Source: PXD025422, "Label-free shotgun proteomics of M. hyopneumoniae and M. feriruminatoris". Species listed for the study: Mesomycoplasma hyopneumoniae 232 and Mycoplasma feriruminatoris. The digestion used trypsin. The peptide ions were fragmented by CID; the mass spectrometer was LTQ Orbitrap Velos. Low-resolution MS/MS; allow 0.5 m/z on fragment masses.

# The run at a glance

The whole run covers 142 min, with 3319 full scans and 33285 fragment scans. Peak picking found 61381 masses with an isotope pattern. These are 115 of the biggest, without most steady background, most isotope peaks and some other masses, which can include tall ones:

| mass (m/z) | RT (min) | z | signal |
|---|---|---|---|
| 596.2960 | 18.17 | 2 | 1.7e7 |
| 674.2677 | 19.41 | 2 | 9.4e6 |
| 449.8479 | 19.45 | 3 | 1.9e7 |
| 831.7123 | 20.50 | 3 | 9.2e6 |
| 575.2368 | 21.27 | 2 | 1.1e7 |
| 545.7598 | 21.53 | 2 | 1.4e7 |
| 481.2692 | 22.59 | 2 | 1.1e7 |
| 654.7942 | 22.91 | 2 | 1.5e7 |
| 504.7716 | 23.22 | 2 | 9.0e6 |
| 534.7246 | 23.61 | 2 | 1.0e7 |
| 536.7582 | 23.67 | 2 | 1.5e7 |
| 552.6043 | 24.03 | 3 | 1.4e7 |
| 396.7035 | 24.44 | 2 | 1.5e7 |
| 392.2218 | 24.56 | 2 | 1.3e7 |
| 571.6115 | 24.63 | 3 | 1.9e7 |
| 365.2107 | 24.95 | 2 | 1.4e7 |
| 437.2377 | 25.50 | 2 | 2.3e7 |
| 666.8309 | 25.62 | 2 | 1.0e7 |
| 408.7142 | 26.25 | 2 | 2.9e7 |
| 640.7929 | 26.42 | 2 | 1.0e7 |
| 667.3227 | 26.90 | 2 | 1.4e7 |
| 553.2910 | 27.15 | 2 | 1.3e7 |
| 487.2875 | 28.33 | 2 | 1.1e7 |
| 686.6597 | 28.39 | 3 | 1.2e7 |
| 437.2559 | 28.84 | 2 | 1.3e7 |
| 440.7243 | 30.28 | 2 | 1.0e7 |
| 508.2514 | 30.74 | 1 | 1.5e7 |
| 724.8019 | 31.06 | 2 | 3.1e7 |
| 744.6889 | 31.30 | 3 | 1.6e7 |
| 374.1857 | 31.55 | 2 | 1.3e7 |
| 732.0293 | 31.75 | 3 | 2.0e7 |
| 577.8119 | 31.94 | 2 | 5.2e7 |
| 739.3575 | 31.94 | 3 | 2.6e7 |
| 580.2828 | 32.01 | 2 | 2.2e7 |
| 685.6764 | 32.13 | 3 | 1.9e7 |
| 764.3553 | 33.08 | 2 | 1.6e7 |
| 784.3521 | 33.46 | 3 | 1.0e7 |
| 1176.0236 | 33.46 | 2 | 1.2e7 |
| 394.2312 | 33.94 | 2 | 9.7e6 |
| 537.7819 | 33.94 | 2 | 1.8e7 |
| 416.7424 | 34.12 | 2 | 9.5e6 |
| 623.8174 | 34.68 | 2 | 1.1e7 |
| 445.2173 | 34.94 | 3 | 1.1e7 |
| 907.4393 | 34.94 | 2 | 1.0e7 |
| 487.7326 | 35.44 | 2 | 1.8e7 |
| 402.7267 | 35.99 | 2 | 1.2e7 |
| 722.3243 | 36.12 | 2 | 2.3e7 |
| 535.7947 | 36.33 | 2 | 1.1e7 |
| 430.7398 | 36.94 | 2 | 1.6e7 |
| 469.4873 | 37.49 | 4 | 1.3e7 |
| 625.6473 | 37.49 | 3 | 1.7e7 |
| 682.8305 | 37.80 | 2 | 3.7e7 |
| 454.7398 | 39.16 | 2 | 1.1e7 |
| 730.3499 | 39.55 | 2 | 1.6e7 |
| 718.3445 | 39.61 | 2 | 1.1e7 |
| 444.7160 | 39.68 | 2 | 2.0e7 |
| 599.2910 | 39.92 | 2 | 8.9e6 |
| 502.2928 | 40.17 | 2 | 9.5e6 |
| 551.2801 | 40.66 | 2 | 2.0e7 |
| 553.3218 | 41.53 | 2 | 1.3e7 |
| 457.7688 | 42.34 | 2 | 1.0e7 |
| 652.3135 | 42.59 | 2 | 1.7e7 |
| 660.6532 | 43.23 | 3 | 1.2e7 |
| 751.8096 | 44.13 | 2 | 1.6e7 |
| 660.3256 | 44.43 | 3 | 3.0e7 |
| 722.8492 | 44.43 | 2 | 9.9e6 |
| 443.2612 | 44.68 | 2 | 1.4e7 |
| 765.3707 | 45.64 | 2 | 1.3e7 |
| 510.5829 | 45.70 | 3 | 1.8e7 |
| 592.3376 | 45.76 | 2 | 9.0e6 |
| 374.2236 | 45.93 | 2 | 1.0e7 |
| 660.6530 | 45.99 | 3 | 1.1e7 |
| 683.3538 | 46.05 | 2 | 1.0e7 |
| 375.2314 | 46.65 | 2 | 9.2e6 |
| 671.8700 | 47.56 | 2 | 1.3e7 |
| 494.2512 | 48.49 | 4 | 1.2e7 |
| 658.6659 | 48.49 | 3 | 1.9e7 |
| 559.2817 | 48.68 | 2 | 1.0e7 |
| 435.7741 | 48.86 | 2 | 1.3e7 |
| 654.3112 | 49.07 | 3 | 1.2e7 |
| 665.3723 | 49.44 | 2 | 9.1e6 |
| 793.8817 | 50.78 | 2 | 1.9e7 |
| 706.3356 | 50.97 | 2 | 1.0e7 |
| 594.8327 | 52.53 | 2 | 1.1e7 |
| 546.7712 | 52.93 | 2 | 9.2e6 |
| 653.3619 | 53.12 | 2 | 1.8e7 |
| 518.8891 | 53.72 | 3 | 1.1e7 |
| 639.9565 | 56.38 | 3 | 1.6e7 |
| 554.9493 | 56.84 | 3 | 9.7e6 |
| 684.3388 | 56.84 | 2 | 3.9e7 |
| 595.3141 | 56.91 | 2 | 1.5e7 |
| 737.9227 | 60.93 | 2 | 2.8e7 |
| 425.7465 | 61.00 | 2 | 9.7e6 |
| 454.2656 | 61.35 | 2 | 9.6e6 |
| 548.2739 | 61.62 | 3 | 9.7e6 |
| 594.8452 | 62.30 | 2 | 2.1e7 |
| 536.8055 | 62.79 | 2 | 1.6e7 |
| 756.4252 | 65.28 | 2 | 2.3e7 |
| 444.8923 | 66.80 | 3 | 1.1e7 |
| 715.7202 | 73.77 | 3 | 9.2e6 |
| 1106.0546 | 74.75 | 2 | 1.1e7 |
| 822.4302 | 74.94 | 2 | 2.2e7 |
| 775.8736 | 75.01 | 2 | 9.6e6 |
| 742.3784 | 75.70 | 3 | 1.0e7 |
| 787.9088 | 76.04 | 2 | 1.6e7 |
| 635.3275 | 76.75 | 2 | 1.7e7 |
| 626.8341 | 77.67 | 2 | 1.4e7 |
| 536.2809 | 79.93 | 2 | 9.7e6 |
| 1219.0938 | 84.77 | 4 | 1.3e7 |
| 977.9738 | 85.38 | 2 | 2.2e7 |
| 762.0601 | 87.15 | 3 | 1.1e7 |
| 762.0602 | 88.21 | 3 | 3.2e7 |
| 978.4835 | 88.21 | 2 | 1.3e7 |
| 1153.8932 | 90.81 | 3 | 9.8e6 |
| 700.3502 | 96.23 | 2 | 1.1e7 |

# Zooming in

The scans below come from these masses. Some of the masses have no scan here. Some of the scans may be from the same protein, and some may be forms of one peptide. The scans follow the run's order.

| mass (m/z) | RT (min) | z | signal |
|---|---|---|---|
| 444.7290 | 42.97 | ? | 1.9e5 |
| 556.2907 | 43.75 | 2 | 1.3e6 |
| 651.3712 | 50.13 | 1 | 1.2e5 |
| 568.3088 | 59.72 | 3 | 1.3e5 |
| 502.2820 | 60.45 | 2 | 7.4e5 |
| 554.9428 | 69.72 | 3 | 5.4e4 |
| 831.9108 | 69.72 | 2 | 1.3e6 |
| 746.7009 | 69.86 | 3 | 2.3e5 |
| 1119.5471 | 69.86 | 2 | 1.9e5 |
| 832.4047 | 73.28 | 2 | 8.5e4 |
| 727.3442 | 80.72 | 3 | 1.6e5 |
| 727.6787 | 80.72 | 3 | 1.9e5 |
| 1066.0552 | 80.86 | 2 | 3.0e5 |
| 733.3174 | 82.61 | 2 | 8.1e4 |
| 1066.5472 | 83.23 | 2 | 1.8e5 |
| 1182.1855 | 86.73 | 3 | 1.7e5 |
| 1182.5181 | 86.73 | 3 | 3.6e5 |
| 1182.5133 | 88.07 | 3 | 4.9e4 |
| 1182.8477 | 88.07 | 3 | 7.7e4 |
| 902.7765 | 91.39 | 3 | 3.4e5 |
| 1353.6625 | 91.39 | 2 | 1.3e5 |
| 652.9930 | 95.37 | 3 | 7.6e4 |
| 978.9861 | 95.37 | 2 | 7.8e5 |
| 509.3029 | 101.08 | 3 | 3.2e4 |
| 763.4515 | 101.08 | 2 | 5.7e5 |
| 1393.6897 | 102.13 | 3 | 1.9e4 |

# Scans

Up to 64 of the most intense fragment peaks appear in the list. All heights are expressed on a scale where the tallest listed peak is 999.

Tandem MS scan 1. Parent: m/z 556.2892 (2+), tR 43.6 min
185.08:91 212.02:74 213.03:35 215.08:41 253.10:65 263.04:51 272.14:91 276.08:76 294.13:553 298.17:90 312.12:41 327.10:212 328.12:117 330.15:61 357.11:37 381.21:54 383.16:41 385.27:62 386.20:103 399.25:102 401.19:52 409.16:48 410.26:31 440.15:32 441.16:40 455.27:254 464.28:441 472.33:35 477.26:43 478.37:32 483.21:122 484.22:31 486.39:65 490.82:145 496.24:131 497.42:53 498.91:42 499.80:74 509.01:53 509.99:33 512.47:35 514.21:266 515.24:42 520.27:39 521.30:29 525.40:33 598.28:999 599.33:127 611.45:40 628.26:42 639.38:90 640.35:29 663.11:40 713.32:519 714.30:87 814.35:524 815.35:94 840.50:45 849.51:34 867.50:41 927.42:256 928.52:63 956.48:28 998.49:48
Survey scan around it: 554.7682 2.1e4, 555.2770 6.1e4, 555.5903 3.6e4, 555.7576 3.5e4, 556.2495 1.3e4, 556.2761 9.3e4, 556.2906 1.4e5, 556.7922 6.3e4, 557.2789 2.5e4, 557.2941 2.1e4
Assignments: {"y5": 598.28, "y7": 814.35, "y6": 713.32, "y8++": 464.28, "b5": 514.21, "y8": 927.42, "y8-H2O++": 455.27, "y9-H2O++": 490.82, "b5-H2O": 496.24, "y5 iso1": 599.33, "y4-H2O": 483.21, "y3": 386.20, "b4": 399.25, "y7 iso1": 815.35, "b2": 185.08, "y2": 272.14, "b3": 298.17, "y6 iso1": 714.30, "y9++": 499.80, "y8 iso1": 928.52, "b4-H2O": 381.21, "b5-H2O iso1": 497.42, "y9": 998.49, "b8": 840.50, "b5 iso1": 515.24, "b6": 611.45, "y6++": 357.11}
ID: IALTDPDNPR
Confidence: 99%
Could also be: none
Source protein: 46 kDa surface antigen (p46, P0C0J7, Mesomycoplasma hyopneumoniae)

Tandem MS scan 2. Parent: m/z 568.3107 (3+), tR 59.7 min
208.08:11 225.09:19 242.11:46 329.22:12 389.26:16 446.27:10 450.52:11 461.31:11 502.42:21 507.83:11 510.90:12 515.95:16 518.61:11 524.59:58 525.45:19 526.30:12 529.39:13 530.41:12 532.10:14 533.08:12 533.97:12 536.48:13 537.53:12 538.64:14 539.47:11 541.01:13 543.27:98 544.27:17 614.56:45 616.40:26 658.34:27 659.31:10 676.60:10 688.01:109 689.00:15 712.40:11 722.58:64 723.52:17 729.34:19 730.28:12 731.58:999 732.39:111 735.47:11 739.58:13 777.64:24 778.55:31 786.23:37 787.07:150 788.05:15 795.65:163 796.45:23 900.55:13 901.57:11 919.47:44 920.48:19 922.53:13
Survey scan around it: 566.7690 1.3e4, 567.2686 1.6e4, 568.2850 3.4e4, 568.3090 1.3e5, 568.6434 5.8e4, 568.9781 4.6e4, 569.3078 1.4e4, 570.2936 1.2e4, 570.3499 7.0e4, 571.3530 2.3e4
Assignments: {"y14++": 731.58, "y15++": 795.65, "y13++": 688.01, "y6": 543.27, "b2": 242.11, "y12++": 614.56, "y7": 658.34, "y6 iso1": 544.27, "y7 iso1": 659.31}
ID: IQSFLTINKDPAGGNK
Confidence: 99%
Could also be: none
Source protein: 46 kDa surface antigen (p46, P0C0J7, Mesomycoplasma hyopneumoniae)

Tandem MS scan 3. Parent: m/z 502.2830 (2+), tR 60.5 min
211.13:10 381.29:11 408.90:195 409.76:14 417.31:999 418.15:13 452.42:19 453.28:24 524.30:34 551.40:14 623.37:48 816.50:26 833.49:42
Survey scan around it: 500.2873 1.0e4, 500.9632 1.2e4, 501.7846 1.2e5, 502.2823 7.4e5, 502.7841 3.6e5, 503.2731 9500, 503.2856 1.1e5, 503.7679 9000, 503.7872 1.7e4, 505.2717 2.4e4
Assignments: {"y7++": 417.31, "y5": 623.37, "y7": 833.49, "y4": 524.30, "y7-NH3": 816.50, "y3": 453.28, "b6": 551.40, "b4": 381.29}
ID: GIPIVAYDR
Confidence: 99%
Could also be: none
Source protein: 46 kDa surface antigen (p46, P0C0J7, Mesomycoplasma hyopneumoniae)

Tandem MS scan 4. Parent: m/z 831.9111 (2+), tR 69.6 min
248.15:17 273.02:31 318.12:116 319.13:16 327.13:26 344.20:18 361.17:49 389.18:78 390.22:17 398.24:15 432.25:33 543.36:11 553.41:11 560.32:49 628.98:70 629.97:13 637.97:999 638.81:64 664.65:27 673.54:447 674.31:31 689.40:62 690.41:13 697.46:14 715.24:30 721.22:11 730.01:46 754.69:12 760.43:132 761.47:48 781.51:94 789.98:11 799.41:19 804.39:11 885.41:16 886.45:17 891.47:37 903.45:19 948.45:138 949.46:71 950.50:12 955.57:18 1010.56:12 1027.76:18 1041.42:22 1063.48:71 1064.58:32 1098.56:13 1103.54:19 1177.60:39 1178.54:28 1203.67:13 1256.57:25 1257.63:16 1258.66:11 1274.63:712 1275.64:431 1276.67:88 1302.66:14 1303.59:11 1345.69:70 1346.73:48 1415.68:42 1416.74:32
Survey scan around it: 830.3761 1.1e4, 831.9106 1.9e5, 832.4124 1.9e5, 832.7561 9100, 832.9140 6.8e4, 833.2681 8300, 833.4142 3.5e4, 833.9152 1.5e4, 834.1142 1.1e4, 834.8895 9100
Assignments: {"y12++": 637.97, "y12": 1274.63, "y13++": 673.54, "y12 iso1": 1275.64, "y9": 948.45, "y7": 760.43, "b3": 318.12, "b4": 389.18, "y9 iso1": 949.46, "y10": 1063.48, "y12-H2O++": 628.98, "y13": 1345.69, "y6": 689.40, "y5": 560.32, "y7 iso1": 761.47, "y13 iso1": 1346.73, "y14++": 730.01, "b14": 1415.68, "y11": 1177.60, "y8": 891.47, "y4": 432.25, "b14 iso1": 1416.74, "y10 iso1": 1064.58, "b7": 715.24, "y11 iso1": 1178.54, "y12-H2O": 1256.57, "b4 iso1": 390.22, "y2": 248.15, "y6 iso1": 690.41}
ID: GFLAPNDGMAEQAITK
Confidence: 99%
Could also be: none
Source protein: 46 kDa surface antigen (p46, P0C0J7, Mesomycoplasma hyopneumoniae)

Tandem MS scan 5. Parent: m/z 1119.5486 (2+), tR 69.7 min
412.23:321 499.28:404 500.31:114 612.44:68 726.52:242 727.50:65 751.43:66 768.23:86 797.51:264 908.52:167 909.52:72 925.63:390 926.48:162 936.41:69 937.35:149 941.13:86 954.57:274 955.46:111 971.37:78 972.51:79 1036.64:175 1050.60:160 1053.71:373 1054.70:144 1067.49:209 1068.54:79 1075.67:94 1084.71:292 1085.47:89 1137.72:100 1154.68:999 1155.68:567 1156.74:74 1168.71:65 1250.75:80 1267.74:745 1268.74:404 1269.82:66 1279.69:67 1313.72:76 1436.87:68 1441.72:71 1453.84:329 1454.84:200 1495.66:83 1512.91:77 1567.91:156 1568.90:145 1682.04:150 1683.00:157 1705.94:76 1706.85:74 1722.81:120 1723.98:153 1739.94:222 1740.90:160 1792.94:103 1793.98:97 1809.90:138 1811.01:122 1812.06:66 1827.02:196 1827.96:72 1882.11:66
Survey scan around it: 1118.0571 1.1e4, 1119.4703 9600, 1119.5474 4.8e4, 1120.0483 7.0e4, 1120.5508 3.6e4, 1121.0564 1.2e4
Assignments: {"y11": 1154.68, "y12": 1267.74, "y11 iso1": 1155.68, "y5": 499.28, "y12 iso1": 1268.74, "y9": 925.63, "y10": 1053.71, "y13": 1453.84, "b4-NH3 or y4": 412.23, "b9": 1084.71, "b8-NH3": 954.57, "y8": 797.51, "y7": 726.52, "b15": 1739.94, "b9-NH3": 1067.49, "y13 iso1": 1454.84, "b16": 1827.02, "y10-NH3": 1036.64, "y9-NH3": 908.52, "y9 iso1": 926.48, "b15 iso1": 1740.90, "y15 iso1": 1683.00, "y14": 1567.91, "b15-NH3 iso1": 1723.98, "y15": 1682.04, "y14 iso1": 1568.90, "y10 iso1": 1054.70, "b16-NH3 or y16": 1809.90, "b15-NH3": 1722.81, "y5 iso1": 500.31, "b8-NH3 iso1": 955.46, "y16-NH3": 1792.94, "y11-NH3": 1137.72, "y16-NH3 iso1": 1793.98, "y17++": 941.13, "b7-NH3": 768.23, "b13-NH3": 1495.66, "y12-NH3": 1250.75, "b9-NH3 iso1": 1068.54, "b8": 971.37, "b13": 1512.91, "b11": 1313.72, "y9-NH3 iso1": 909.52, "b16 iso1": 1827.96, "b12": 1441.72, "y13-NH3": 1436.87, "y6": 612.44, "b10-NH3": 1168.71}
ID: NQDAQNNWLTQQANLSPAPK
Confidence: 99%
Could also be: none
Source protein: 46 kDa surface antigen (p46, P0C0J7, Mesomycoplasma hyopneumoniae)

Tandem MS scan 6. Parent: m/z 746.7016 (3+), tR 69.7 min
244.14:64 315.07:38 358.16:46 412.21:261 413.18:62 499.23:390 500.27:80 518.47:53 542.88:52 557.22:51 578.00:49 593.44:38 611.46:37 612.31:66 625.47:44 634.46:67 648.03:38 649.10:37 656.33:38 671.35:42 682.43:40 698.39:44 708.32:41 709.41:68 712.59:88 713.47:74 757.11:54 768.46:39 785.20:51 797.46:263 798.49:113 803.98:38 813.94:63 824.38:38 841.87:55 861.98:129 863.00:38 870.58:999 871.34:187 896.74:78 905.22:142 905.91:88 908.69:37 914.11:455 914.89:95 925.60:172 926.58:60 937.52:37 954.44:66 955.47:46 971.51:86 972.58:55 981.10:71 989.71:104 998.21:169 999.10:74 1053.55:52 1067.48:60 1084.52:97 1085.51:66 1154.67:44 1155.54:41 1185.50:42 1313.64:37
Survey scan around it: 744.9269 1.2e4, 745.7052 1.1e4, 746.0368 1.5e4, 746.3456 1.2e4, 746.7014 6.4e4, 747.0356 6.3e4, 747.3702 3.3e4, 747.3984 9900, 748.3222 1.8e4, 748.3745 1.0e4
Same neutral mass as scan 5, at another charge and at about the same time. Recurring here: that scan's b9, b11, y5, y6, y8, y9, y10 and y11.
Assignments: {"b15++": 870.58, "b16++": 914.11, "y5": 499.23, "y8": 797.46, "y4": 412.21, "y9": 925.60, "b18++": 998.21, "y8 iso1": 798.49, "b9": 1084.52, "y16++": 905.91, "b12-H2O++": 712.59, "b8": 971.51, "y5 iso1": 500.27, "y7-NH3": 709.41, "y12++": 634.46, "b9 iso1": 1085.51, "y6": 612.31, "y2": 244.14, "b14++": 813.94, "y4 iso1": 413.18, "y9 iso1": 926.58, "b9-NH3": 1067.48, "b8 iso1": 972.58, "y10": 1053.55, "b7": 785.20, "b5": 557.22, "y11++": 578.00, "b3": 358.16, "y11": 1154.67, "b6": 671.35, "b10": 1185.50, "y7-H2O": 708.32, "b10++": 593.44, "b11": 1313.64}
ID: NQDAQNNWLTQQANLSPAPK
Confidence: 99%
Could also be: none
Source protein: 46 kDa surface antigen (p46, P0C0J7, Mesomycoplasma hyopneumoniae)

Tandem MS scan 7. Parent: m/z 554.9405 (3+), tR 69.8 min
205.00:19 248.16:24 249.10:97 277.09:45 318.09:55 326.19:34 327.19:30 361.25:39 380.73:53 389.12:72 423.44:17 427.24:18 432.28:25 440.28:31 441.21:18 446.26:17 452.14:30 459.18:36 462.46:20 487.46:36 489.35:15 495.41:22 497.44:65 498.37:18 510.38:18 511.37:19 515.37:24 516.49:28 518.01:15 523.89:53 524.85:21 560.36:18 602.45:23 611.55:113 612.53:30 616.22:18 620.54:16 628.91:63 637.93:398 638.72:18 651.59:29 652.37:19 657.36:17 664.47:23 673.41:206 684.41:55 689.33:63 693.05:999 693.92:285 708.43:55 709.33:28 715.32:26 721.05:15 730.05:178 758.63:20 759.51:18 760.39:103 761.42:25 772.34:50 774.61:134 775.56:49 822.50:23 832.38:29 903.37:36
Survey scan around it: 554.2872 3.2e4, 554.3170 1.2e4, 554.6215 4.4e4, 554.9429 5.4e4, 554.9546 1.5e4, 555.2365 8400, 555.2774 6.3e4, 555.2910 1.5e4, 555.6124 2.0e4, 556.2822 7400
Same neutral mass as scan 4, in a different charge state and at about the same time. The peaks in common include that scan's b7, y2, y4, y6, y7, y12++, y13++ and y14++.
Assignments: {"y12++": 637.93, "y13++": 673.41, "y14++": 730.05, "y7": 760.39, "b4": 389.12, "y6": 689.33, "b14++": 708.43, "b3": 318.09, "y7++": 380.73, "b8": 772.34, "y3": 361.25, "b9": 903.37, "b9++": 452.14, "b7": 715.32, "y7 iso1": 761.42, "y4": 432.28, "y2": 248.16}
ID: GFLAPNDGMAEQAITK
Confidence: 90%
Could also be: none
Source protein: 46 kDa surface antigen (p46, P0C0J7, Mesomycoplasma hyopneumoniae)

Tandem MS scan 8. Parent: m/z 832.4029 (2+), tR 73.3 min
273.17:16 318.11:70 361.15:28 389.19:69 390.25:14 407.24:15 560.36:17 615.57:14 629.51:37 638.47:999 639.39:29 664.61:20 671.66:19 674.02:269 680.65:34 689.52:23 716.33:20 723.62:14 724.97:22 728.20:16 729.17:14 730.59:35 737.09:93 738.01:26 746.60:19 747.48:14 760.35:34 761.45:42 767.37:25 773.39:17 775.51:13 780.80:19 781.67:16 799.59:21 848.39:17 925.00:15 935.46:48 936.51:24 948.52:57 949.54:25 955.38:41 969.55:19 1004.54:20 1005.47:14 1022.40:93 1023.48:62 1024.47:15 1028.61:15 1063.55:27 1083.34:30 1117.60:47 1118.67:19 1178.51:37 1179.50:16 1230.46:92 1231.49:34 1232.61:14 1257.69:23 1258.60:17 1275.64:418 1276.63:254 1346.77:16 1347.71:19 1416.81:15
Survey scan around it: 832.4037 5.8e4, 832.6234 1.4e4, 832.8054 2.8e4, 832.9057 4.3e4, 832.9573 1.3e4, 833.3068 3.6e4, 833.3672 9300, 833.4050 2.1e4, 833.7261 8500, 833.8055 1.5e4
Relative to scan 4, this peptide measures about 0.98 Da heavier. Recurring here: scan 4's b3, b4, y6, y7, y9, y10 and y13++.
Assignments: {"y12++": 638.47, "y12": 1275.64, "y13++": 674.02, "y12 iso1": 1276.63, "b3": 318.11, "b4": 389.19, "y9": 948.52, "y11": 1178.51, "y14++": 730.59, "y7": 760.35, "y10": 1063.55, "y9 iso1": 949.54, "y12-H2O": 1257.69, "y6": 689.52, "y11 iso1": 1179.50, "b4 iso1": 390.25}
ID: GFLAPN(deam)DGMAEQAITK
Confidence: 98%
Could also be: none
Source protein: 46 kDa surface antigen (p46, P0C0J7, Mesomycoplasma hyopneumoniae)

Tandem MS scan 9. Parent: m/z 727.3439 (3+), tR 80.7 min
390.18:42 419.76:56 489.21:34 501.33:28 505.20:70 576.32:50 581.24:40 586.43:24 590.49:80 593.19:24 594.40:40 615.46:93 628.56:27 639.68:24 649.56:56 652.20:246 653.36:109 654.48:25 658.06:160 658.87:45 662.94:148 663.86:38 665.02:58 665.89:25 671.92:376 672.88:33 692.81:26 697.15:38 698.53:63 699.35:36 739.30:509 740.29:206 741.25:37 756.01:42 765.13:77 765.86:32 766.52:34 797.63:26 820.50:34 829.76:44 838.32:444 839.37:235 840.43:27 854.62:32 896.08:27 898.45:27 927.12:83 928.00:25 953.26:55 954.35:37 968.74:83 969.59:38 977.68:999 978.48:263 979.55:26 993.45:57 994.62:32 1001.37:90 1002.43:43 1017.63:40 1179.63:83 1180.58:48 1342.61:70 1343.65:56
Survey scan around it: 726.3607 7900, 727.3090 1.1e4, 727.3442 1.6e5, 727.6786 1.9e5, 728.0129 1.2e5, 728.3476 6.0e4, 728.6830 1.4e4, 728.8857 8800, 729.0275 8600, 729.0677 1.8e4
Assignments: {"y16++": 977.68, "y6": 739.30, "y7": 838.32, "b11++": 671.92, "y7 iso1": 839.37, "y6 iso1": 740.29, "b11-H2O++": 662.94, "y8": 1001.37, "y15++": 927.12, "y16-H2O++ or y16-NH3++": 968.74, "b10": 1179.63, "b10++": 590.49, "y4": 505.20, "b11": 1342.61, "b9": 993.45, "b11 iso1": 1343.65, "b10 iso1": 1180.58, "y8 iso1": 1002.43, "y3": 390.18, "y9++": 594.40, "b17++": 1017.63, "b9 iso1": 994.62, "y14++": 898.45, "b15++": 896.08}
ID: LITGSDKYDWYVSFDNEK
Confidence: 99%
Could also be: none
Source protein: 46 kDa surface antigen (p46, P0C0J7, Mesomycoplasma hyopneumoniae)

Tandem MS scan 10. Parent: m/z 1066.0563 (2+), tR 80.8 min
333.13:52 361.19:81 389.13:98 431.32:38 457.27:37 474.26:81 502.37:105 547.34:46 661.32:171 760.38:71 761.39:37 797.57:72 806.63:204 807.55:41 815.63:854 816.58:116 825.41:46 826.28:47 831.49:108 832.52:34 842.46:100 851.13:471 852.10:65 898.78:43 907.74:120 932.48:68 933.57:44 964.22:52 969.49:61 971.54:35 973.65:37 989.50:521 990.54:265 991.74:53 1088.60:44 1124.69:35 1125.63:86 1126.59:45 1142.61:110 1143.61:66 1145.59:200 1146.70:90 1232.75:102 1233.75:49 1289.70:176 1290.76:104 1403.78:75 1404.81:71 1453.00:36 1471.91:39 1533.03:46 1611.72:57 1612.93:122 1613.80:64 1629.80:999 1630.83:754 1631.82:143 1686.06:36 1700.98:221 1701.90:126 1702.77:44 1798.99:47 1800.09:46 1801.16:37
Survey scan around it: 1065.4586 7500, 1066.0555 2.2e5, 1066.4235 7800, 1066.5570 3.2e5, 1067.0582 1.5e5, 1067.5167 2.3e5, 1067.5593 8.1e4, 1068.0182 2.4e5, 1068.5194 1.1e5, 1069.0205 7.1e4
Assignments: {"y17": 1629.80, "y17++": 815.63, "y17 iso1": 1630.83, "y10": 989.50, "y18++": 851.13, "y10 iso1": 990.54, "y18": 1700.98, "y17-H2O++": 806.63, "y12": 1145.59, "y14": 1289.70, "y6": 661.32, "y18 iso1": 1701.90, "y19++": 907.74, "b12": 1142.61, "y8": 831.49, "b5": 502.37, "y14 iso1": 1290.76, "y13": 1232.75, "b8": 842.46, "y12 iso1": 1146.70, "b12-NH3": 1125.63, "a5": 474.26, "y15": 1403.78, "y15 iso1": 1404.81, "y7": 760.38, "y9": 932.48, "b12 iso1": 1143.61, "b10-NH3": 969.49, "y3": 333.13, "y20++": 964.22, "y13 iso1": 1233.75, "b19": 1798.99, "b8-NH3": 825.41, "y5": 547.34, "b19 iso1": 1800.09, "b12-NH3 iso1": 1126.59, "y11": 1088.60, "y9 iso1": 933.57, "b4": 431.32, "y7 iso1": 761.39, "b18": 1686.06, "b12-H2O": 1124.69, "y10-H2O": 971.54, "y8 iso1": 832.52}
ID: GFIIAPENGSGVGTAVNTIADK
Confidence: 99%
Could also be: none
Source protein: 46 kDa surface antigen (p46, P0C0J7, Mesomycoplasma hyopneumoniae)

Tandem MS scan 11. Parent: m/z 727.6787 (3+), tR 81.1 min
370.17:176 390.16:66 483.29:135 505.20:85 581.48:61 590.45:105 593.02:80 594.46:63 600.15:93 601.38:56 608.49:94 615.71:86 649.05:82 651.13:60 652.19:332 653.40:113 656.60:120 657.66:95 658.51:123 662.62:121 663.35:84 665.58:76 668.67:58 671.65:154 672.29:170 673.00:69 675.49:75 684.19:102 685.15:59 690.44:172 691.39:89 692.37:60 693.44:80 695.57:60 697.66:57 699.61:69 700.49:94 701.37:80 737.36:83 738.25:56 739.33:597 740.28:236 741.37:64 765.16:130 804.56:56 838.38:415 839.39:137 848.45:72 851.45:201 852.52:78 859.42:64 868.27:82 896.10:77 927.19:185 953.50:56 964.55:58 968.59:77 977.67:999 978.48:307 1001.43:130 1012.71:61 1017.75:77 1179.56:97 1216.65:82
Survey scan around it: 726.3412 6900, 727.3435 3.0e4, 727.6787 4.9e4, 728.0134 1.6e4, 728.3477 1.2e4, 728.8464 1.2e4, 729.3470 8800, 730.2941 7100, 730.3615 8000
Assignments: {"y16++": 977.67, "y6": 739.33, "y7": 838.38, "y5": 652.19, "y6 iso1": 740.28, "y15++": 927.19, "y6++": 370.17, "b11++": 672.29, "y7 iso1": 839.39, "b13++": 765.16, "y8": 1001.43, "b10++": 590.45, "b10": 1179.56, "y4": 505.20, "b15++": 896.10, "b17++": 1017.75, "y16-H2O++": 968.59, "y3": 390.16, "y9++": 594.46}
ID: LITGSDKYDWYVSFDNEK with an M+1 precursor
Confidence: 99%
Could also be: none
Source protein: 46 kDa surface antigen (p46, P0C0J7, Mesomycoplasma hyopneumoniae)

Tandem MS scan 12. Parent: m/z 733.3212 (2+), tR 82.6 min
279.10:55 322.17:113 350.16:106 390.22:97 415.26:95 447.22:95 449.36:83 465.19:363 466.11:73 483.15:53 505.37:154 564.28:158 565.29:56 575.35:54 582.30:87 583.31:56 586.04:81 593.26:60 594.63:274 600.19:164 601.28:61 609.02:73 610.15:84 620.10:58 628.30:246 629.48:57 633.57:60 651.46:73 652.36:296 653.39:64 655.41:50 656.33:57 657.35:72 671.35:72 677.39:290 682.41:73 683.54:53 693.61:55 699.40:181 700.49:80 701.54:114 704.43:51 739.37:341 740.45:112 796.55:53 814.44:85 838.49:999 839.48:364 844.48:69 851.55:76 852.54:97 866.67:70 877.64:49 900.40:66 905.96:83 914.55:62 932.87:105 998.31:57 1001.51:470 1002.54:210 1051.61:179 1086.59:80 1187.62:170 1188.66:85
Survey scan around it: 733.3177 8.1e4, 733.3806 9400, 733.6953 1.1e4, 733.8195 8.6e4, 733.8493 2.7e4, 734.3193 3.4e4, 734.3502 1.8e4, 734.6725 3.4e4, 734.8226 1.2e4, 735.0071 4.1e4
Compared with scan 9, the neutral mass is about 714.38 Da lighter. The peaks in common include scan 9's y3, y4, y6, y7 and y8. Moved by the same mass: that scan's b9 to 279.10 (b2 here), b10 to 465.19 (b3 here), b11 to 628.30 (b4 here).
Assignments: {"y7": 838.49, "y8": 1001.51, "y7 iso1": 839.48, "b3": 465.19, "y6": 739.37, "y5": 652.36, "b4": 628.30, "y8 iso1": 1002.54, "a5": 699.40, "y9": 1187.62, "y4": 505.37, "y6 iso1": 740.45, "y3": 390.22, "b3-H2O": 447.22, "y9 iso1": 1188.66, "b6": 814.44, "b3 iso1": 466.11, "y5 iso1": 653.39, "b4 iso1": 629.48, "b2": 279.10}
ID: YDWYVSFDNEK
Confidence: 99%
Could also be: none
Source protein: 46 kDa surface antigen (p46, P0C0J7, Mesomycoplasma hyopneumoniae)

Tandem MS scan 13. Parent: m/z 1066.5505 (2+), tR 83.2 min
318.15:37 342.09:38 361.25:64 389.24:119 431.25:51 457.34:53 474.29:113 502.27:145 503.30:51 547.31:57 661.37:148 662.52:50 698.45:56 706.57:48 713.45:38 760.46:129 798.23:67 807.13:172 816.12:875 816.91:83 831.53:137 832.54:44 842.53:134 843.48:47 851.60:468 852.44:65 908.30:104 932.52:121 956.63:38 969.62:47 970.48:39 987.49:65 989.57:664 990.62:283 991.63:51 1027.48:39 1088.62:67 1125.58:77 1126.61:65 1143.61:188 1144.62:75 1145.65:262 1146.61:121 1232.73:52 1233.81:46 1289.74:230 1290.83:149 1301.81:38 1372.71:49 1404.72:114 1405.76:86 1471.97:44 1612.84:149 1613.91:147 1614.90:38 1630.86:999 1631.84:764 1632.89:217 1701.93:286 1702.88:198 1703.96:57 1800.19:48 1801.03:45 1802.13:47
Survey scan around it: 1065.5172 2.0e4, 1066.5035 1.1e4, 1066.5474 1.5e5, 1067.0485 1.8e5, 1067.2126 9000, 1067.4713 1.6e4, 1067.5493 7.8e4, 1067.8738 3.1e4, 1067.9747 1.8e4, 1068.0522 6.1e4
Against scan 10, the neutral mass is about 0.99 Da heavier. Recurring here: scan 10's y9, y10, y11, y12, y13, y14, y17++ and y18++.
Assignments: {"y17": 1630.86, "y17++": 816.12, "y17 iso1": 1631.84, "y10": 989.57, "y18++": 851.60, "y18": 1701.93, "y10 iso1": 990.62, "y12": 1145.65, "y14": 1289.74, "y18 iso1": 1702.88, "b12": 1143.61, "y17-H2O++": 807.13, "y14 iso1": 1290.83, "y17-H2O": 1612.84, "y6": 661.37, "y17-H2O iso1": 1613.91, "b5": 502.27, "y8": 831.53, "y18-H2O++": 842.53, "y7": 760.46, "y12 iso1": 1146.61, "y9": 932.52, "y15": 1404.72, "a5": 474.29, "y19++": 908.30, "y15 iso1": 1405.76, "b12-H2O": 1125.58, "b12 iso1": 1144.62, "y11": 1088.62, "b10": 987.49, "y5": 547.31, "y13": 1232.73, "b4": 431.25, "b5 iso1": 503.30, "y6 iso1": 662.52, "b15": 1372.71, "b10-H2O": 969.62, "b8": 843.48, "y13 iso1": 1233.81, "b16": 1471.97, "y8 iso1": 832.54, "b11-NH3": 1027.48, "b14": 1301.81, "b3": 318.15}
ID: GFIIAPEN(deam)GSGVGTAVNTIADK
Confidence: 98%
Could also be: none
Source protein: 46 kDa surface antigen (p46, P0C0J7, Mesomycoplasma hyopneumoniae)

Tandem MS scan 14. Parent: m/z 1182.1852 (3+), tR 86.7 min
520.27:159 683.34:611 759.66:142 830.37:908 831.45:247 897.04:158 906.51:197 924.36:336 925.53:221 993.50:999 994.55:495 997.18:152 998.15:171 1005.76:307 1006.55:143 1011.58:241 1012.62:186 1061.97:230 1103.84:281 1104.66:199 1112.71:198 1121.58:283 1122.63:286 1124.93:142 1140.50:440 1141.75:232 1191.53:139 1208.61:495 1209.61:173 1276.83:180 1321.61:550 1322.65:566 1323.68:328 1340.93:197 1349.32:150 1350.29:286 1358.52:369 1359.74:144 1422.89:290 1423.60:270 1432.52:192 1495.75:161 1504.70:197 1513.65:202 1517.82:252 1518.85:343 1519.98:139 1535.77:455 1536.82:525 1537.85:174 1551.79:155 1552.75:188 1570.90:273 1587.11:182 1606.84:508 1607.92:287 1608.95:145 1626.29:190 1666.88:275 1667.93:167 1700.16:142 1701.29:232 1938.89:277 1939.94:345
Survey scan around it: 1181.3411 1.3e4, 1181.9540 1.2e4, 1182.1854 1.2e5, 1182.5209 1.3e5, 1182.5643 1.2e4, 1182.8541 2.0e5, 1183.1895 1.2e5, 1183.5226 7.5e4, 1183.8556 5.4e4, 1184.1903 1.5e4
Assignments: {"y8": 993.50, "y7": 830.37, "y6": 683.34, "y11": 1322.65, "b11": 1321.61, "b13 iso1": 1536.82, "b14": 1606.84, "y8 iso1": 994.55, "y10": 1208.61, "b13": 1535.77, "b10-H2O": 1140.50, "b24++": 1358.52, "y17 iso1": 1939.94, "b8": 924.36, "y11 iso1": 1323.68, "y18++": 1005.76, "b25-H2O++ or b12": 1422.89, "b14 iso1": 1607.92, "y9": 1121.58, "y17": 1938.89, "y14": 1666.88, "b13-H2O": 1517.82, "y7 iso1": 831.45, "b9": 1011.58, "y19++": 1061.97, "b8 iso1": 925.53, "y20++": 1112.71, "b8-H2O": 906.51, "b9 iso1": 1012.62, "b23++": 1276.83, "y10 iso1": 1209.61, "y14 iso1": 1667.93, "y5": 520.27, "y13": 1551.79, "b24-H2O++": 1349.32, "b30++": 1700.16, "y10-NH3": 1191.53}
ID: SHMPQETISFYTIAGSQDDNNSQYFYNGAMK
Confidence: 99%
Could also be: none
Source protein: 46 kDa surface antigen (p46, P0C0J7, Mesomycoplasma hyopneumoniae)

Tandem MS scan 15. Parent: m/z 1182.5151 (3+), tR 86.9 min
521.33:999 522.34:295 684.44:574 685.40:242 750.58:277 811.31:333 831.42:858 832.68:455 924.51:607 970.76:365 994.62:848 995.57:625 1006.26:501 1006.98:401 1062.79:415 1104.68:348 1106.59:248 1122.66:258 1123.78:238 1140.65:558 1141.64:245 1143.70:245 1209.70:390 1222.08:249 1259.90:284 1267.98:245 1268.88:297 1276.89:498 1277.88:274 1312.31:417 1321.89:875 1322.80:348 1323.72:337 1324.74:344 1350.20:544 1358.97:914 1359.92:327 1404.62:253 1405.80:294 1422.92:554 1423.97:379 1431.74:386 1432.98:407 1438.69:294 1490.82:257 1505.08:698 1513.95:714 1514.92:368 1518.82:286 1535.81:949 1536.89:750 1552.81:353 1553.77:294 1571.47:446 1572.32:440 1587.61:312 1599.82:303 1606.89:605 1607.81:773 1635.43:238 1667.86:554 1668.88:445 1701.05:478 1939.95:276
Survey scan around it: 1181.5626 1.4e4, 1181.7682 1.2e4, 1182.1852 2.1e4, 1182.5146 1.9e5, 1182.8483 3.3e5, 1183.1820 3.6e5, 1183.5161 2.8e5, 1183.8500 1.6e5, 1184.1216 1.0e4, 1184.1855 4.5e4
Against scan 14, the neutral mass is about 0.99 Da heavier. Recurring here: that scan's b8, b11, b13, b14, b23++ and y18++.
Assignments: {"y5": 521.33, "b13": 1535.81, "b11": 1321.89, "y7": 831.42, "y8": 994.62, "b13 iso1": 1536.89, "y8 iso1": 995.57, "b8": 924.51, "b14": 1606.89, "y6": 684.44, "b10-H2O": 1140.65, "b12 or b25-H2O++": 1422.92, "y14": 1667.86, "y18++": 1006.26, "b23++": 1276.89, "b15++": 832.68, "y14 iso1": 1668.88, "y19++": 1062.79, "y10": 1209.70, "b25++": 1431.74, "y17++": 970.76, "y13": 1552.81, "b11 iso1": 1322.80, "b7": 811.31, "y5 iso1": 522.34, "y13 iso1": 1553.77, "b12-NH3": 1405.80, "b13-NH3": 1518.82, "y17": 1939.95, "y9": 1122.66, "b12-H2O": 1404.62, "y22++ or b23-H2O++": 1267.98, "y6 iso1": 685.40}
ID: SHMPQETISFYTIAGSQDDNNSQYFYN(deam)GAMK
Confidence: 90%
Could also be: none
Source protein: 46 kDa surface antigen (p46, P0C0J7, Mesomycoplasma hyopneumoniae)

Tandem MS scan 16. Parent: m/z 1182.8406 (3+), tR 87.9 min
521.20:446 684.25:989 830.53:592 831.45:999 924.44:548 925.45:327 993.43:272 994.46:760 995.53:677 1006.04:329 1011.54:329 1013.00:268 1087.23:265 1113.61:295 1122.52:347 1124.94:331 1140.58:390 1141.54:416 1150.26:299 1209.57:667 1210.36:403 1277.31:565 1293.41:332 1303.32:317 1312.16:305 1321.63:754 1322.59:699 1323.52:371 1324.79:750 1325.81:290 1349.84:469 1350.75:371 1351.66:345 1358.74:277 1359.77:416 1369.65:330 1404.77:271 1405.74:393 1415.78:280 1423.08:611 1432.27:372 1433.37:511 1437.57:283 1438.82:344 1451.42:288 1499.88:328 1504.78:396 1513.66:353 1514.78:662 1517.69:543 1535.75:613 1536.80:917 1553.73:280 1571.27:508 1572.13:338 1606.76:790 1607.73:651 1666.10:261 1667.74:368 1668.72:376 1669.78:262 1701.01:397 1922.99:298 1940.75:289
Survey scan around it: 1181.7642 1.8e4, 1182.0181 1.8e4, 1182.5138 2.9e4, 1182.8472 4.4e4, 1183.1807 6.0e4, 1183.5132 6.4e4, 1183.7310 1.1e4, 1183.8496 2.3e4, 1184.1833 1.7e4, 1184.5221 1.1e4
Compared with scan 15, the neutral mass is about 0.98 Da heavier. Shared peaks include scan 15's b14, b23++, y5, y6, y7, y8, y9 and y10.
Assignments: {"y7": 831.45, "y6": 684.25, "b14": 1606.76, "y8": 994.46, "b11": 1321.63, "b11 iso1": 1322.59, "y10": 1209.57, "b14 iso1": 1607.73, "b13": 1535.75, "b23++": 1277.31, "b8": 924.44, "b13-H2O": 1517.69, "b27++": 1571.27, "y5": 521.20, "b10-NH3": 1141.54, "b30++": 1701.01, "b10-H2O": 1140.58, "y14": 1668.72, "b25++": 1432.27, "b26++": 1513.66, "y9": 1122.52, "y12": 1438.82, "b9": 1011.54, "b8 iso1": 925.45, "y23++": 1312.16, "y20++": 1113.61, "y17": 1940.75, "y13": 1553.73, "b24++": 1358.74, "b9-H2O": 993.43, "b12-H2O": 1404.77, "y14 iso1": 1669.78}
ID: SHMPQETISFYTIAGSQDDN(deam)NSQYFYN(deam)GAMK
Confidence: 60%
Could also be: SHMPQETISFYTIAGSQDDNN(deam)SQYFYN(deam)GAMK (25%); SHMPQETISFYTIAGSQ(deam)DDNNSQYFYN(deam)GAMK (5%)
Positional isomers that this scan does not fully resolve.
Source protein: 46 kDa surface antigen (p46, P0C0J7, Mesomycoplasma hyopneumoniae)

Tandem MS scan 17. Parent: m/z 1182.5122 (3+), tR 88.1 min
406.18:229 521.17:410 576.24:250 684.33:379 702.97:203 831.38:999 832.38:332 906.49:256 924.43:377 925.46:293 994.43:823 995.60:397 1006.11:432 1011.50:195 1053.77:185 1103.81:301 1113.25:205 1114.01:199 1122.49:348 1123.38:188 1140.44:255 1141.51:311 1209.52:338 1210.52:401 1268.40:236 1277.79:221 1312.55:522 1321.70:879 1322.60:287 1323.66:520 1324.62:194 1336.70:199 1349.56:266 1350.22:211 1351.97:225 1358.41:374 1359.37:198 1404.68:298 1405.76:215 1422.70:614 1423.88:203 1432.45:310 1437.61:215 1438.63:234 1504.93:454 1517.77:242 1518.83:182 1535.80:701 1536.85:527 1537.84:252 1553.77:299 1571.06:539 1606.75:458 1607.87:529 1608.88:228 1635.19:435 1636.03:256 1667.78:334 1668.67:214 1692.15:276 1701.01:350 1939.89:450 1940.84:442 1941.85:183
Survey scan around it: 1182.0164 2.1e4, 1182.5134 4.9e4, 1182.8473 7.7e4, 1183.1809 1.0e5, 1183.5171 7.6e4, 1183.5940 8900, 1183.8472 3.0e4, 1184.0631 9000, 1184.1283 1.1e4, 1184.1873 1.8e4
The same precursor as scan 15. Shared peaks include that scan's y6, y7, y8, y9, y10, y14, y17 and y18++.
Assignments: {"y7": 831.38, "b11": 1321.70, "y8": 994.43, "b13": 1535.80, "b12": 1422.70, "b27++": 1571.06, "b14 iso1": 1607.87, "b13 iso1": 1536.85, "y11": 1323.66, "b14": 1606.75, "y17": 1939.89, "y17 iso1": 1940.84, "b29++": 1635.19, "y18++": 1006.11, "y5": 521.17, "y8 iso1": 995.60, "y6": 684.33, "b8": 924.43, "b24++": 1358.41, "y9": 1122.49, "y10": 1209.52, "y14": 1667.78, "b10-NH3": 1141.51, "b12-H2O": 1404.68, "b11 iso1": 1322.60, "b24-NH3++ or b24-H2O++": 1349.56, "b8-H2O": 906.49, "b10-H2O": 1140.44, "b13-H2O": 1517.77, "y22++": 1268.40, "y12 iso1": 1438.63, "y4": 406.18, "y12": 1437.61, "b12-H2O iso1": 1405.76, "y14 iso1": 1668.67, "y20++": 1113.25, "b12 iso1": 1423.88, "b9": 1011.50, "y11 iso1": 1324.62, "y9 iso1": 1123.38, "b13-H2O iso1": 1518.83}
ID: SHMPQETISFYTIAGSQDDNNSQYFYN(deam)GAMK
Confidence: 95%
Could also be: none
Source protein: 46 kDa surface antigen (p46, P0C0J7, Mesomycoplasma hyopneumoniae)

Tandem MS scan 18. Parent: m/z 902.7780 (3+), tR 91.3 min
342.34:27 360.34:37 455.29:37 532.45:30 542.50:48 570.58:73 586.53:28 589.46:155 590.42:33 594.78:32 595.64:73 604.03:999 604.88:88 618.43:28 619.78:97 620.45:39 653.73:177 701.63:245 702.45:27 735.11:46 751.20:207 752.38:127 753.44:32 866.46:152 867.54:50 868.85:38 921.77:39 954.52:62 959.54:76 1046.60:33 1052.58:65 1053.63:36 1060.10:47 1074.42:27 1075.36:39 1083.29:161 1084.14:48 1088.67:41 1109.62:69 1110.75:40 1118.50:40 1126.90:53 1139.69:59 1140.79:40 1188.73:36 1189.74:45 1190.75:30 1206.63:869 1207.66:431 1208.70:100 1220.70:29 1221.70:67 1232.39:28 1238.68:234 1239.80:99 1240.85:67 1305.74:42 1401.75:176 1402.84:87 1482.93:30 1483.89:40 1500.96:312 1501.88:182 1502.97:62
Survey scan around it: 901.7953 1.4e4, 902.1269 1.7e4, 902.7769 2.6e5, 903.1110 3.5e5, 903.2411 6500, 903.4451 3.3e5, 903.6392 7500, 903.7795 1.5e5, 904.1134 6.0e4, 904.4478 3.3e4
Assignments: {"y11++": 604.03, "y11": 1206.63, "y11 iso1": 1207.66, "b14": 1500.96, "b13++": 701.63, "b12": 1238.68, "b14++": 751.20, "b14 iso1": 1501.88, "y12++": 653.73, "b13": 1401.75, "y20++": 1083.29, "y6": 589.46, "y8": 866.46, "b12 iso1": 1239.80, "b12++": 619.78, "b13 iso1": 1402.84, "y10": 1109.62, "b12-NH3": 1221.70, "y9": 1052.58, "b9": 954.52, "b11": 1139.69, "y8 iso1": 867.54, "b5": 542.50, "y13++": 735.11, "y12": 1305.74, "y10 iso1": 1110.75, "b11 iso1": 1140.79, "y3": 360.34, "b4": 455.29, "y9 iso1": 1053.63, "y6 iso1": 590.42, "y5": 532.45, "b12-H2O": 1220.70}
ID: IIDLSPEGENAVYVPGWNYGTAGQR
Confidence: 99%
Could also be: none
Source protein: 46 kDa surface antigen (p46, P0C0J7, Mesomycoplasma hyopneumoniae)

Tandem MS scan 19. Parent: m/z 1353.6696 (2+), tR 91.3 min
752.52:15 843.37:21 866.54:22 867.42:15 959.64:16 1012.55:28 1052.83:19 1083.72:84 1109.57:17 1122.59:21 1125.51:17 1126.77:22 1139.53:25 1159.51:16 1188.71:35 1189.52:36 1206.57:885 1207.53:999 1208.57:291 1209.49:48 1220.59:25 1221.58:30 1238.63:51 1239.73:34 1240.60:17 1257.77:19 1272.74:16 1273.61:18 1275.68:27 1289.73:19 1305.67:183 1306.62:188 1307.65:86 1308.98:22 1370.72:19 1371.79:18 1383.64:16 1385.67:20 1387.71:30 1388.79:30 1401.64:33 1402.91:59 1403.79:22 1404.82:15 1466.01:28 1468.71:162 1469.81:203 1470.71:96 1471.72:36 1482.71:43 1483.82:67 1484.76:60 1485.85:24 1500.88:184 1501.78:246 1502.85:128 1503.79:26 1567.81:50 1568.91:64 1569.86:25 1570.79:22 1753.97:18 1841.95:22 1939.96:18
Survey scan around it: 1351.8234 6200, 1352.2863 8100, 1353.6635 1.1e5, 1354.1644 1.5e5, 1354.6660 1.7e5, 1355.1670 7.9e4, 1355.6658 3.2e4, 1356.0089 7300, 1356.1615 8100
Same neutral mass as scan 18, in a different charge state and at about the same time. Recurring here: scan 18's b11, b12, b13, b14, y8, y10, y11 and y12.
Assignments: {"y11": 1206.57, "y12 iso1": 1306.62, "b14": 1500.88, "y12": 1305.67, "y13": 1468.71, "b14-NH3": 1483.82, "b14-NH3 iso1": 1484.76, "b12": 1238.63, "y14": 1567.81, "b14-H2O": 1482.71, "y11-NH3": 1189.52, "y11-H2O": 1188.71, "b12 iso1": 1239.73, "b13": 1401.64, "b12-NH3": 1221.58, "b11": 1139.53, "b12-H2O": 1220.59, "y8": 866.54, "y21++": 1126.77, "b11-NH3": 1122.59, "y10": 1109.57, "y8 iso1": 867.42}
ID: IIDLSPEGENAVYVPGWNYGTAGQR
Confidence: 90%
Could also be: none
Source protein: 46 kDa surface antigen (p46, P0C0J7, Mesomycoplasma hyopneumoniae)

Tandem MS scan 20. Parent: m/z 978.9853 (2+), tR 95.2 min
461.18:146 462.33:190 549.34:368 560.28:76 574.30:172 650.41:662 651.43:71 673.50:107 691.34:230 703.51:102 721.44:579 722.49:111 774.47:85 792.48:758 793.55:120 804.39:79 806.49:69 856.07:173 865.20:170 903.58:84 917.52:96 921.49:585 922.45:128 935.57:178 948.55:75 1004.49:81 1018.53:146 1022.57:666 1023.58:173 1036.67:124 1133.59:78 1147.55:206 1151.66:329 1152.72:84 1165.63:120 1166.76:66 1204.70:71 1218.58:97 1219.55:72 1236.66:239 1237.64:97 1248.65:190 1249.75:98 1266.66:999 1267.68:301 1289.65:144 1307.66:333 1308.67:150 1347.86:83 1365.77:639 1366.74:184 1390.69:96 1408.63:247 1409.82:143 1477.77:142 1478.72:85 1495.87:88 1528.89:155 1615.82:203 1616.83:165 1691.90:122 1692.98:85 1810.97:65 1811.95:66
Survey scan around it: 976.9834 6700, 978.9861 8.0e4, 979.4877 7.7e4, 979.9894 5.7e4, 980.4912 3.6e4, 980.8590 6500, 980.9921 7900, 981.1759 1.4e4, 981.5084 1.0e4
Assignments: {"y12": 1266.66, "y8": 792.48, "y10": 1022.57, "y6": 650.41, "y13": 1365.77, "y9": 921.49, "y7": 721.44, "y5": 549.34, "b12": 1307.66, "y11": 1151.66, "y12 iso1": 1267.68, "b13": 1408.63, "b11": 1236.66, "b6": 691.34, "b10-H2O": 1147.55, "y15": 1615.82, "y12-H2O": 1248.65, "y4": 462.33, "y13 iso1": 1366.74, "b8": 935.57, "y16-H2O++": 856.07, "y10 iso1": 1023.58, "b5-H2O": 574.30, "y16++": 865.20, "y15 iso1": 1616.83, "y14": 1528.89, "b12 iso1": 1308.67, "b9-H2O": 1018.53, "b12-H2O": 1289.65, "b13 iso1": 1409.82, "b14-H2O": 1477.77, "y9 iso1": 922.45, "b16-H2O": 1691.90, "y8 iso1": 793.55, "b10": 1165.63, "y7 iso1": 722.49, "b6-H2O": 673.50, "y7-H2O": 703.51, "y12-H2O iso1": 1249.75, "b11-H2O": 1218.58, "b11 iso1": 1237.64, "b8-H2O": 917.52, "b13-H2O": 1390.69, "b14": 1495.87, "y8-H2O": 774.47, "b14-H2O iso1": 1478.72, "b16-H2O iso1": 1692.98, "y9-H2O": 903.58, "y11 iso1": 1152.72, "y10-H2O": 1004.49, "y11-H2O": 1133.59, "y6 iso1": 651.43, "b7": 806.49, "b10 iso1": 1166.76, "b17 iso1": 1811.95, "b17": 1810.97}
ID: DIISYVDETEAATSTITK
Confidence: 99%
Could also be: none
Source protein: 46 kDa surface antigen (p46, P0C0J7, Mesomycoplasma hyopneumoniae)

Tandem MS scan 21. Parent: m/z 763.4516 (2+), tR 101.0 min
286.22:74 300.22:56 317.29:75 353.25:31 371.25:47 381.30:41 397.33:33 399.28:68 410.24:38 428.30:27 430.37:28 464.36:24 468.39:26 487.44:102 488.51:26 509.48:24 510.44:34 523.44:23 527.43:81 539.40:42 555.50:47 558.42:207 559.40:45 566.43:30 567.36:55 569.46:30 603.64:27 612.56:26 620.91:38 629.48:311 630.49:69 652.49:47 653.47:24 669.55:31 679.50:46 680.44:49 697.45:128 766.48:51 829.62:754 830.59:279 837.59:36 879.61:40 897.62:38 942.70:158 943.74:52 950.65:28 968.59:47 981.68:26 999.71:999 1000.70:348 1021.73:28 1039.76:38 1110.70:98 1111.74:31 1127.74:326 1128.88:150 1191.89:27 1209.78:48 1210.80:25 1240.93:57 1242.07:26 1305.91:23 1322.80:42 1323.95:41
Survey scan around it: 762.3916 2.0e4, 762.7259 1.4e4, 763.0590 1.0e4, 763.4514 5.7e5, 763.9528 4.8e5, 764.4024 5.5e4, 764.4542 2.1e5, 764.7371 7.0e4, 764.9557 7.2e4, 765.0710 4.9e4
Assignments: {"y11": 999.71, "y9": 829.62, "y11 iso1": 1000.70, "y12": 1127.74, "y7": 629.48, "y9 iso1": 830.59, "y6": 558.42, "y10": 942.70, "y12 iso1": 1128.88, "b7": 697.45, "y5": 487.44, "y12-NH3": 1110.70, "b5": 527.43, "y3": 317.29, "b3": 286.22, "y7 iso1": 630.49, "b4": 399.28, "y13": 1240.93, "y3-NH3": 300.22, "b6-NH3": 567.36, "y10 iso1": 943.74, "b8-H2O": 766.48, "b7-NH3": 680.44, "b13": 1209.78, "a4": 371.25, "b10": 968.59, "b7-H2O": 679.50, "y6 iso1": 559.40, "b14": 1322.80, "b4-H2O": 381.30, "b14 iso1": 1323.95, "b9-H2O": 879.61, "b11": 1039.76, "b9": 897.62, "b5-NH3": 510.44, "y12-NH3 iso1": 1111.74, "a7": 669.55, "b6-H2O": 566.43, "y4": 430.37, "b10-H2O": 950.65, "b11-H2O": 1021.73, "y5 iso1": 488.51, "y13 iso1": 1242.07, "y11-H2O": 981.68, "b13 iso1": 1210.80, "b5-H2O": 509.48, "b14-NH3": 1305.91}
ID: VGELQGLSLAAGLLGK
Confidence: 99%
Could also be: none
Source protein: 46 kDa surface antigen (p46, P0C0J7, Mesomycoplasma hyopneumoniae)

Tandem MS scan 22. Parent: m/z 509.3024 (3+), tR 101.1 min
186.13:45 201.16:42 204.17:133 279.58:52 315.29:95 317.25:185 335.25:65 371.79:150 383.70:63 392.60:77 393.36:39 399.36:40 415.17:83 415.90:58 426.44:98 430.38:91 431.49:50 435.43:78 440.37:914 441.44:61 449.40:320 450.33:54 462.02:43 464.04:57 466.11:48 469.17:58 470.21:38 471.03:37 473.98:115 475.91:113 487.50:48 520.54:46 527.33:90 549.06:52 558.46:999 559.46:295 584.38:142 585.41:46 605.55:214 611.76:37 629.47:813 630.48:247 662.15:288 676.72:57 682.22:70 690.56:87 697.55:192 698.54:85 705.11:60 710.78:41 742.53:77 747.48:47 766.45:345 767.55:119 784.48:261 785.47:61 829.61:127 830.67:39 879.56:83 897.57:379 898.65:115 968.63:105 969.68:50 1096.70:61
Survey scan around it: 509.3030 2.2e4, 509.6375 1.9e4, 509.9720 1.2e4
The same neutral mass as scan 21, at another charge and at about the same time. Shared peaks include that scan's b9, b10, y3, y4, y5, y6, y7 and y9.
Assignments: {"y6": 558.46, "b9-H2O++": 440.37, "y7": 629.47, "b9": 897.57, "b8-H2O": 766.45, "b9++": 449.40, "y6 iso1": 559.46, "b14++": 662.15, "b8": 784.48, "y7 iso1": 630.48, "b13++": 605.55, "b7": 697.55, "y3": 317.25, "y8++": 371.79, "b6": 584.38, "y2": 204.17, "y9": 829.61, "b8-H2O iso1": 767.55, "b9 iso1": 898.65, "b10-H2O++": 475.91, "b10": 968.63, "y7++": 315.29, "y4": 430.38, "b5": 527.33, "b15++": 690.56, "b7 iso1": 698.54, "b9-H2O": 879.56, "y9++": 415.17, "y8": 742.53, "b12": 1096.70, "b8 iso1": 785.47, "b12++": 549.06, "b10 iso1": 969.68, "y5": 487.50, "b6 iso1": 585.41, "b11++": 520.54, "b4": 399.36, "y9 iso1": 830.67}
ID: VGELQGLSLAAGLLGK
Confidence: 99%
Could also be: none
Source protein: 46 kDa surface antigen (p46, P0C0J7, Mesomycoplasma hyopneumoniae)

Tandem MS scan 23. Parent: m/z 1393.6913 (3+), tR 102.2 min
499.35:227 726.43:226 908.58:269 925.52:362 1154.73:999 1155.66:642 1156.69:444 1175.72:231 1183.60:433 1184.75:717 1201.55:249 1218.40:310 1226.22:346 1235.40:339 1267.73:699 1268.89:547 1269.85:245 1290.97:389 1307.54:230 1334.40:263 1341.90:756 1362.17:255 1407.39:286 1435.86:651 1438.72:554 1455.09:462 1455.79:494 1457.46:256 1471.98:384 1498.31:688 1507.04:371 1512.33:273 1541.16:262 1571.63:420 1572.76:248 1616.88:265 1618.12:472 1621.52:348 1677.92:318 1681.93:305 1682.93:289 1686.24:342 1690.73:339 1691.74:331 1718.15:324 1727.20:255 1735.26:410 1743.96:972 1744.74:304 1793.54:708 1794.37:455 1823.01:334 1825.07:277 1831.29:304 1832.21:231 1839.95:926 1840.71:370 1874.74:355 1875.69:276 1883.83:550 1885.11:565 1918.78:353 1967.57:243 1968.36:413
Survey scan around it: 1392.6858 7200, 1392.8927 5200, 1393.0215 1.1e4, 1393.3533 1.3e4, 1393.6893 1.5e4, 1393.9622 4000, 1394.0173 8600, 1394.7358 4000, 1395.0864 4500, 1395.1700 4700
Assignments: {"y11": 1154.73, "y32++": 1743.96, "b33++": 1839.95, "y24++": 1341.90, "b22++": 1184.75, "y33++": 1793.54, "y12": 1267.73, "y26++": 1435.86, "y11 iso1": 1155.66, "b34++": 1883.83, "y12 iso1": 1268.89, "b26++": 1455.79, "y29++": 1571.63, "y23++": 1290.97, "y28++": 1507.04, "y9": 925.52, "y35++": 1918.78, "y31++": 1686.24, "b30++": 1690.73, "y15": 1681.93, "y15 iso1": 1682.93, "b27++": 1512.33, "y9-NH3": 908.58, "b36++": 1967.57, "b22-H2O++ or y21-NH3++": 1175.72, "b12": 1307.54, "y5": 499.35, "y7": 726.43}
ID: DIISYVDETEAATSTITKN(deam)QDAQNNWLTQQANLSPAPK with an M+2 precursor
Confidence: 40%
Could also be: DIISYVDETEAATSTITKNQDAQN(deam)NWLTQQANLSPAPK with an M+2 precursor (20%); DIISYVDETEAATSTITKNQDAQNN(deam)WLTQQANLSPAPK with an M+2 precursor (10%); DIISYVDETEAATSTITKNQ(deam)DAQNNWLTQQANLSPAPK with an M+2 precursor (10%)
Source protein: 46 kDa surface antigen (p46, P0C0J7, Mesomycoplasma hyopneumoniae)

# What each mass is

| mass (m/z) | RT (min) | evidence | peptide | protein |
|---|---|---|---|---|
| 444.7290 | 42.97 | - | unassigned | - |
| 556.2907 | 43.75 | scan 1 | IALTDPDNPR | p46 |
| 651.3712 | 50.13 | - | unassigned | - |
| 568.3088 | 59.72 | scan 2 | IQSFLTINKDPAGGNK | p46 |
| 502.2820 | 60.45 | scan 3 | GIPIVAYDR | p46 |
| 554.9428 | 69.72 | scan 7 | GFLAPNDGMAEQAITK | p46 |
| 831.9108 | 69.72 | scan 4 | GFLAPNDGMAEQAITK | p46 |
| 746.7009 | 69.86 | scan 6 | NQDAQNNWLTQQANLSPAPK | p46 |
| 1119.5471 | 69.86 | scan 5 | NQDAQNNWLTQQANLSPAPK | p46 |
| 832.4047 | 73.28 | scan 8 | GFLAPN(deam)DGMAEQAITK | p46 |
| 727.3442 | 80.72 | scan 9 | LITGSDKYDWYVSFDNEK | p46 |
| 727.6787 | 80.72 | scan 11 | LITGSDKYDWYVSFDNEK with an M+1 precursor | p46 |
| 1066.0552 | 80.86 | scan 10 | GFIIAPENGSGVGTAVNTIADK | p46 |
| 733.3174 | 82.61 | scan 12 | YDWYVSFDNEK | p46 |
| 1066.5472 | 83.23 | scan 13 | GFIIAPEN(deam)GSGVGTAVNTIADK | p46 |
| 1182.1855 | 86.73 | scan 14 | SHMPQETISFYTIAGSQDDNNSQYFYNGAMK | p46 |
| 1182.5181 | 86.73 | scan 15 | SHMPQETISFYTIAGSQDDNNSQYFYN(deam)GAMK | p46 |
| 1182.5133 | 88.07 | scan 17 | SHMPQETISFYTIAGSQDDNNSQYFYN(deam)GAMK | p46 |
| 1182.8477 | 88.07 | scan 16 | SHMPQETISFYTIAGSQDDN(deam)NSQYFYN(deam)GAMK (site uncertain) | p46 |
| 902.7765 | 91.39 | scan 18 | IIDLSPEGENAVYVPGWNYGTAGQR | p46 |
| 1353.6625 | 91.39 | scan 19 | IIDLSPEGENAVYVPGWNYGTAGQR | p46 |
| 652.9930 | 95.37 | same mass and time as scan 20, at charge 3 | DIISYVDETEAATSTITK | p46 |
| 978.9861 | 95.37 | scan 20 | DIISYVDETEAATSTITK | p46 |
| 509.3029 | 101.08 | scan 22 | VGELQGLSLAAGLLGK | p46 |
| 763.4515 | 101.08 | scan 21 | VGELQGLSLAAGLLGK | p46 |
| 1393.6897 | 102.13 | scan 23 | DIISYVDETEAATSTITKN(deam)QDAQNNWLTQQANLSPAPK with an M+2 precursor (uncertain) | p46 |

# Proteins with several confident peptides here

- Scans 1, 2, 3, 4, 5, 6, 7, 8, 9, 10, 11, 12, 13, 14, 15, 16, 17, 18, 19, 20, 21, 22 and 23: 13 peptides of 46 kDa surface antigen (p46, P0C0J7, Mesomycoplasma hyopneumoniae). These scans cover residues 57-66, 73-175, 192-222, 235-275 and 289-304 of its 416 residues.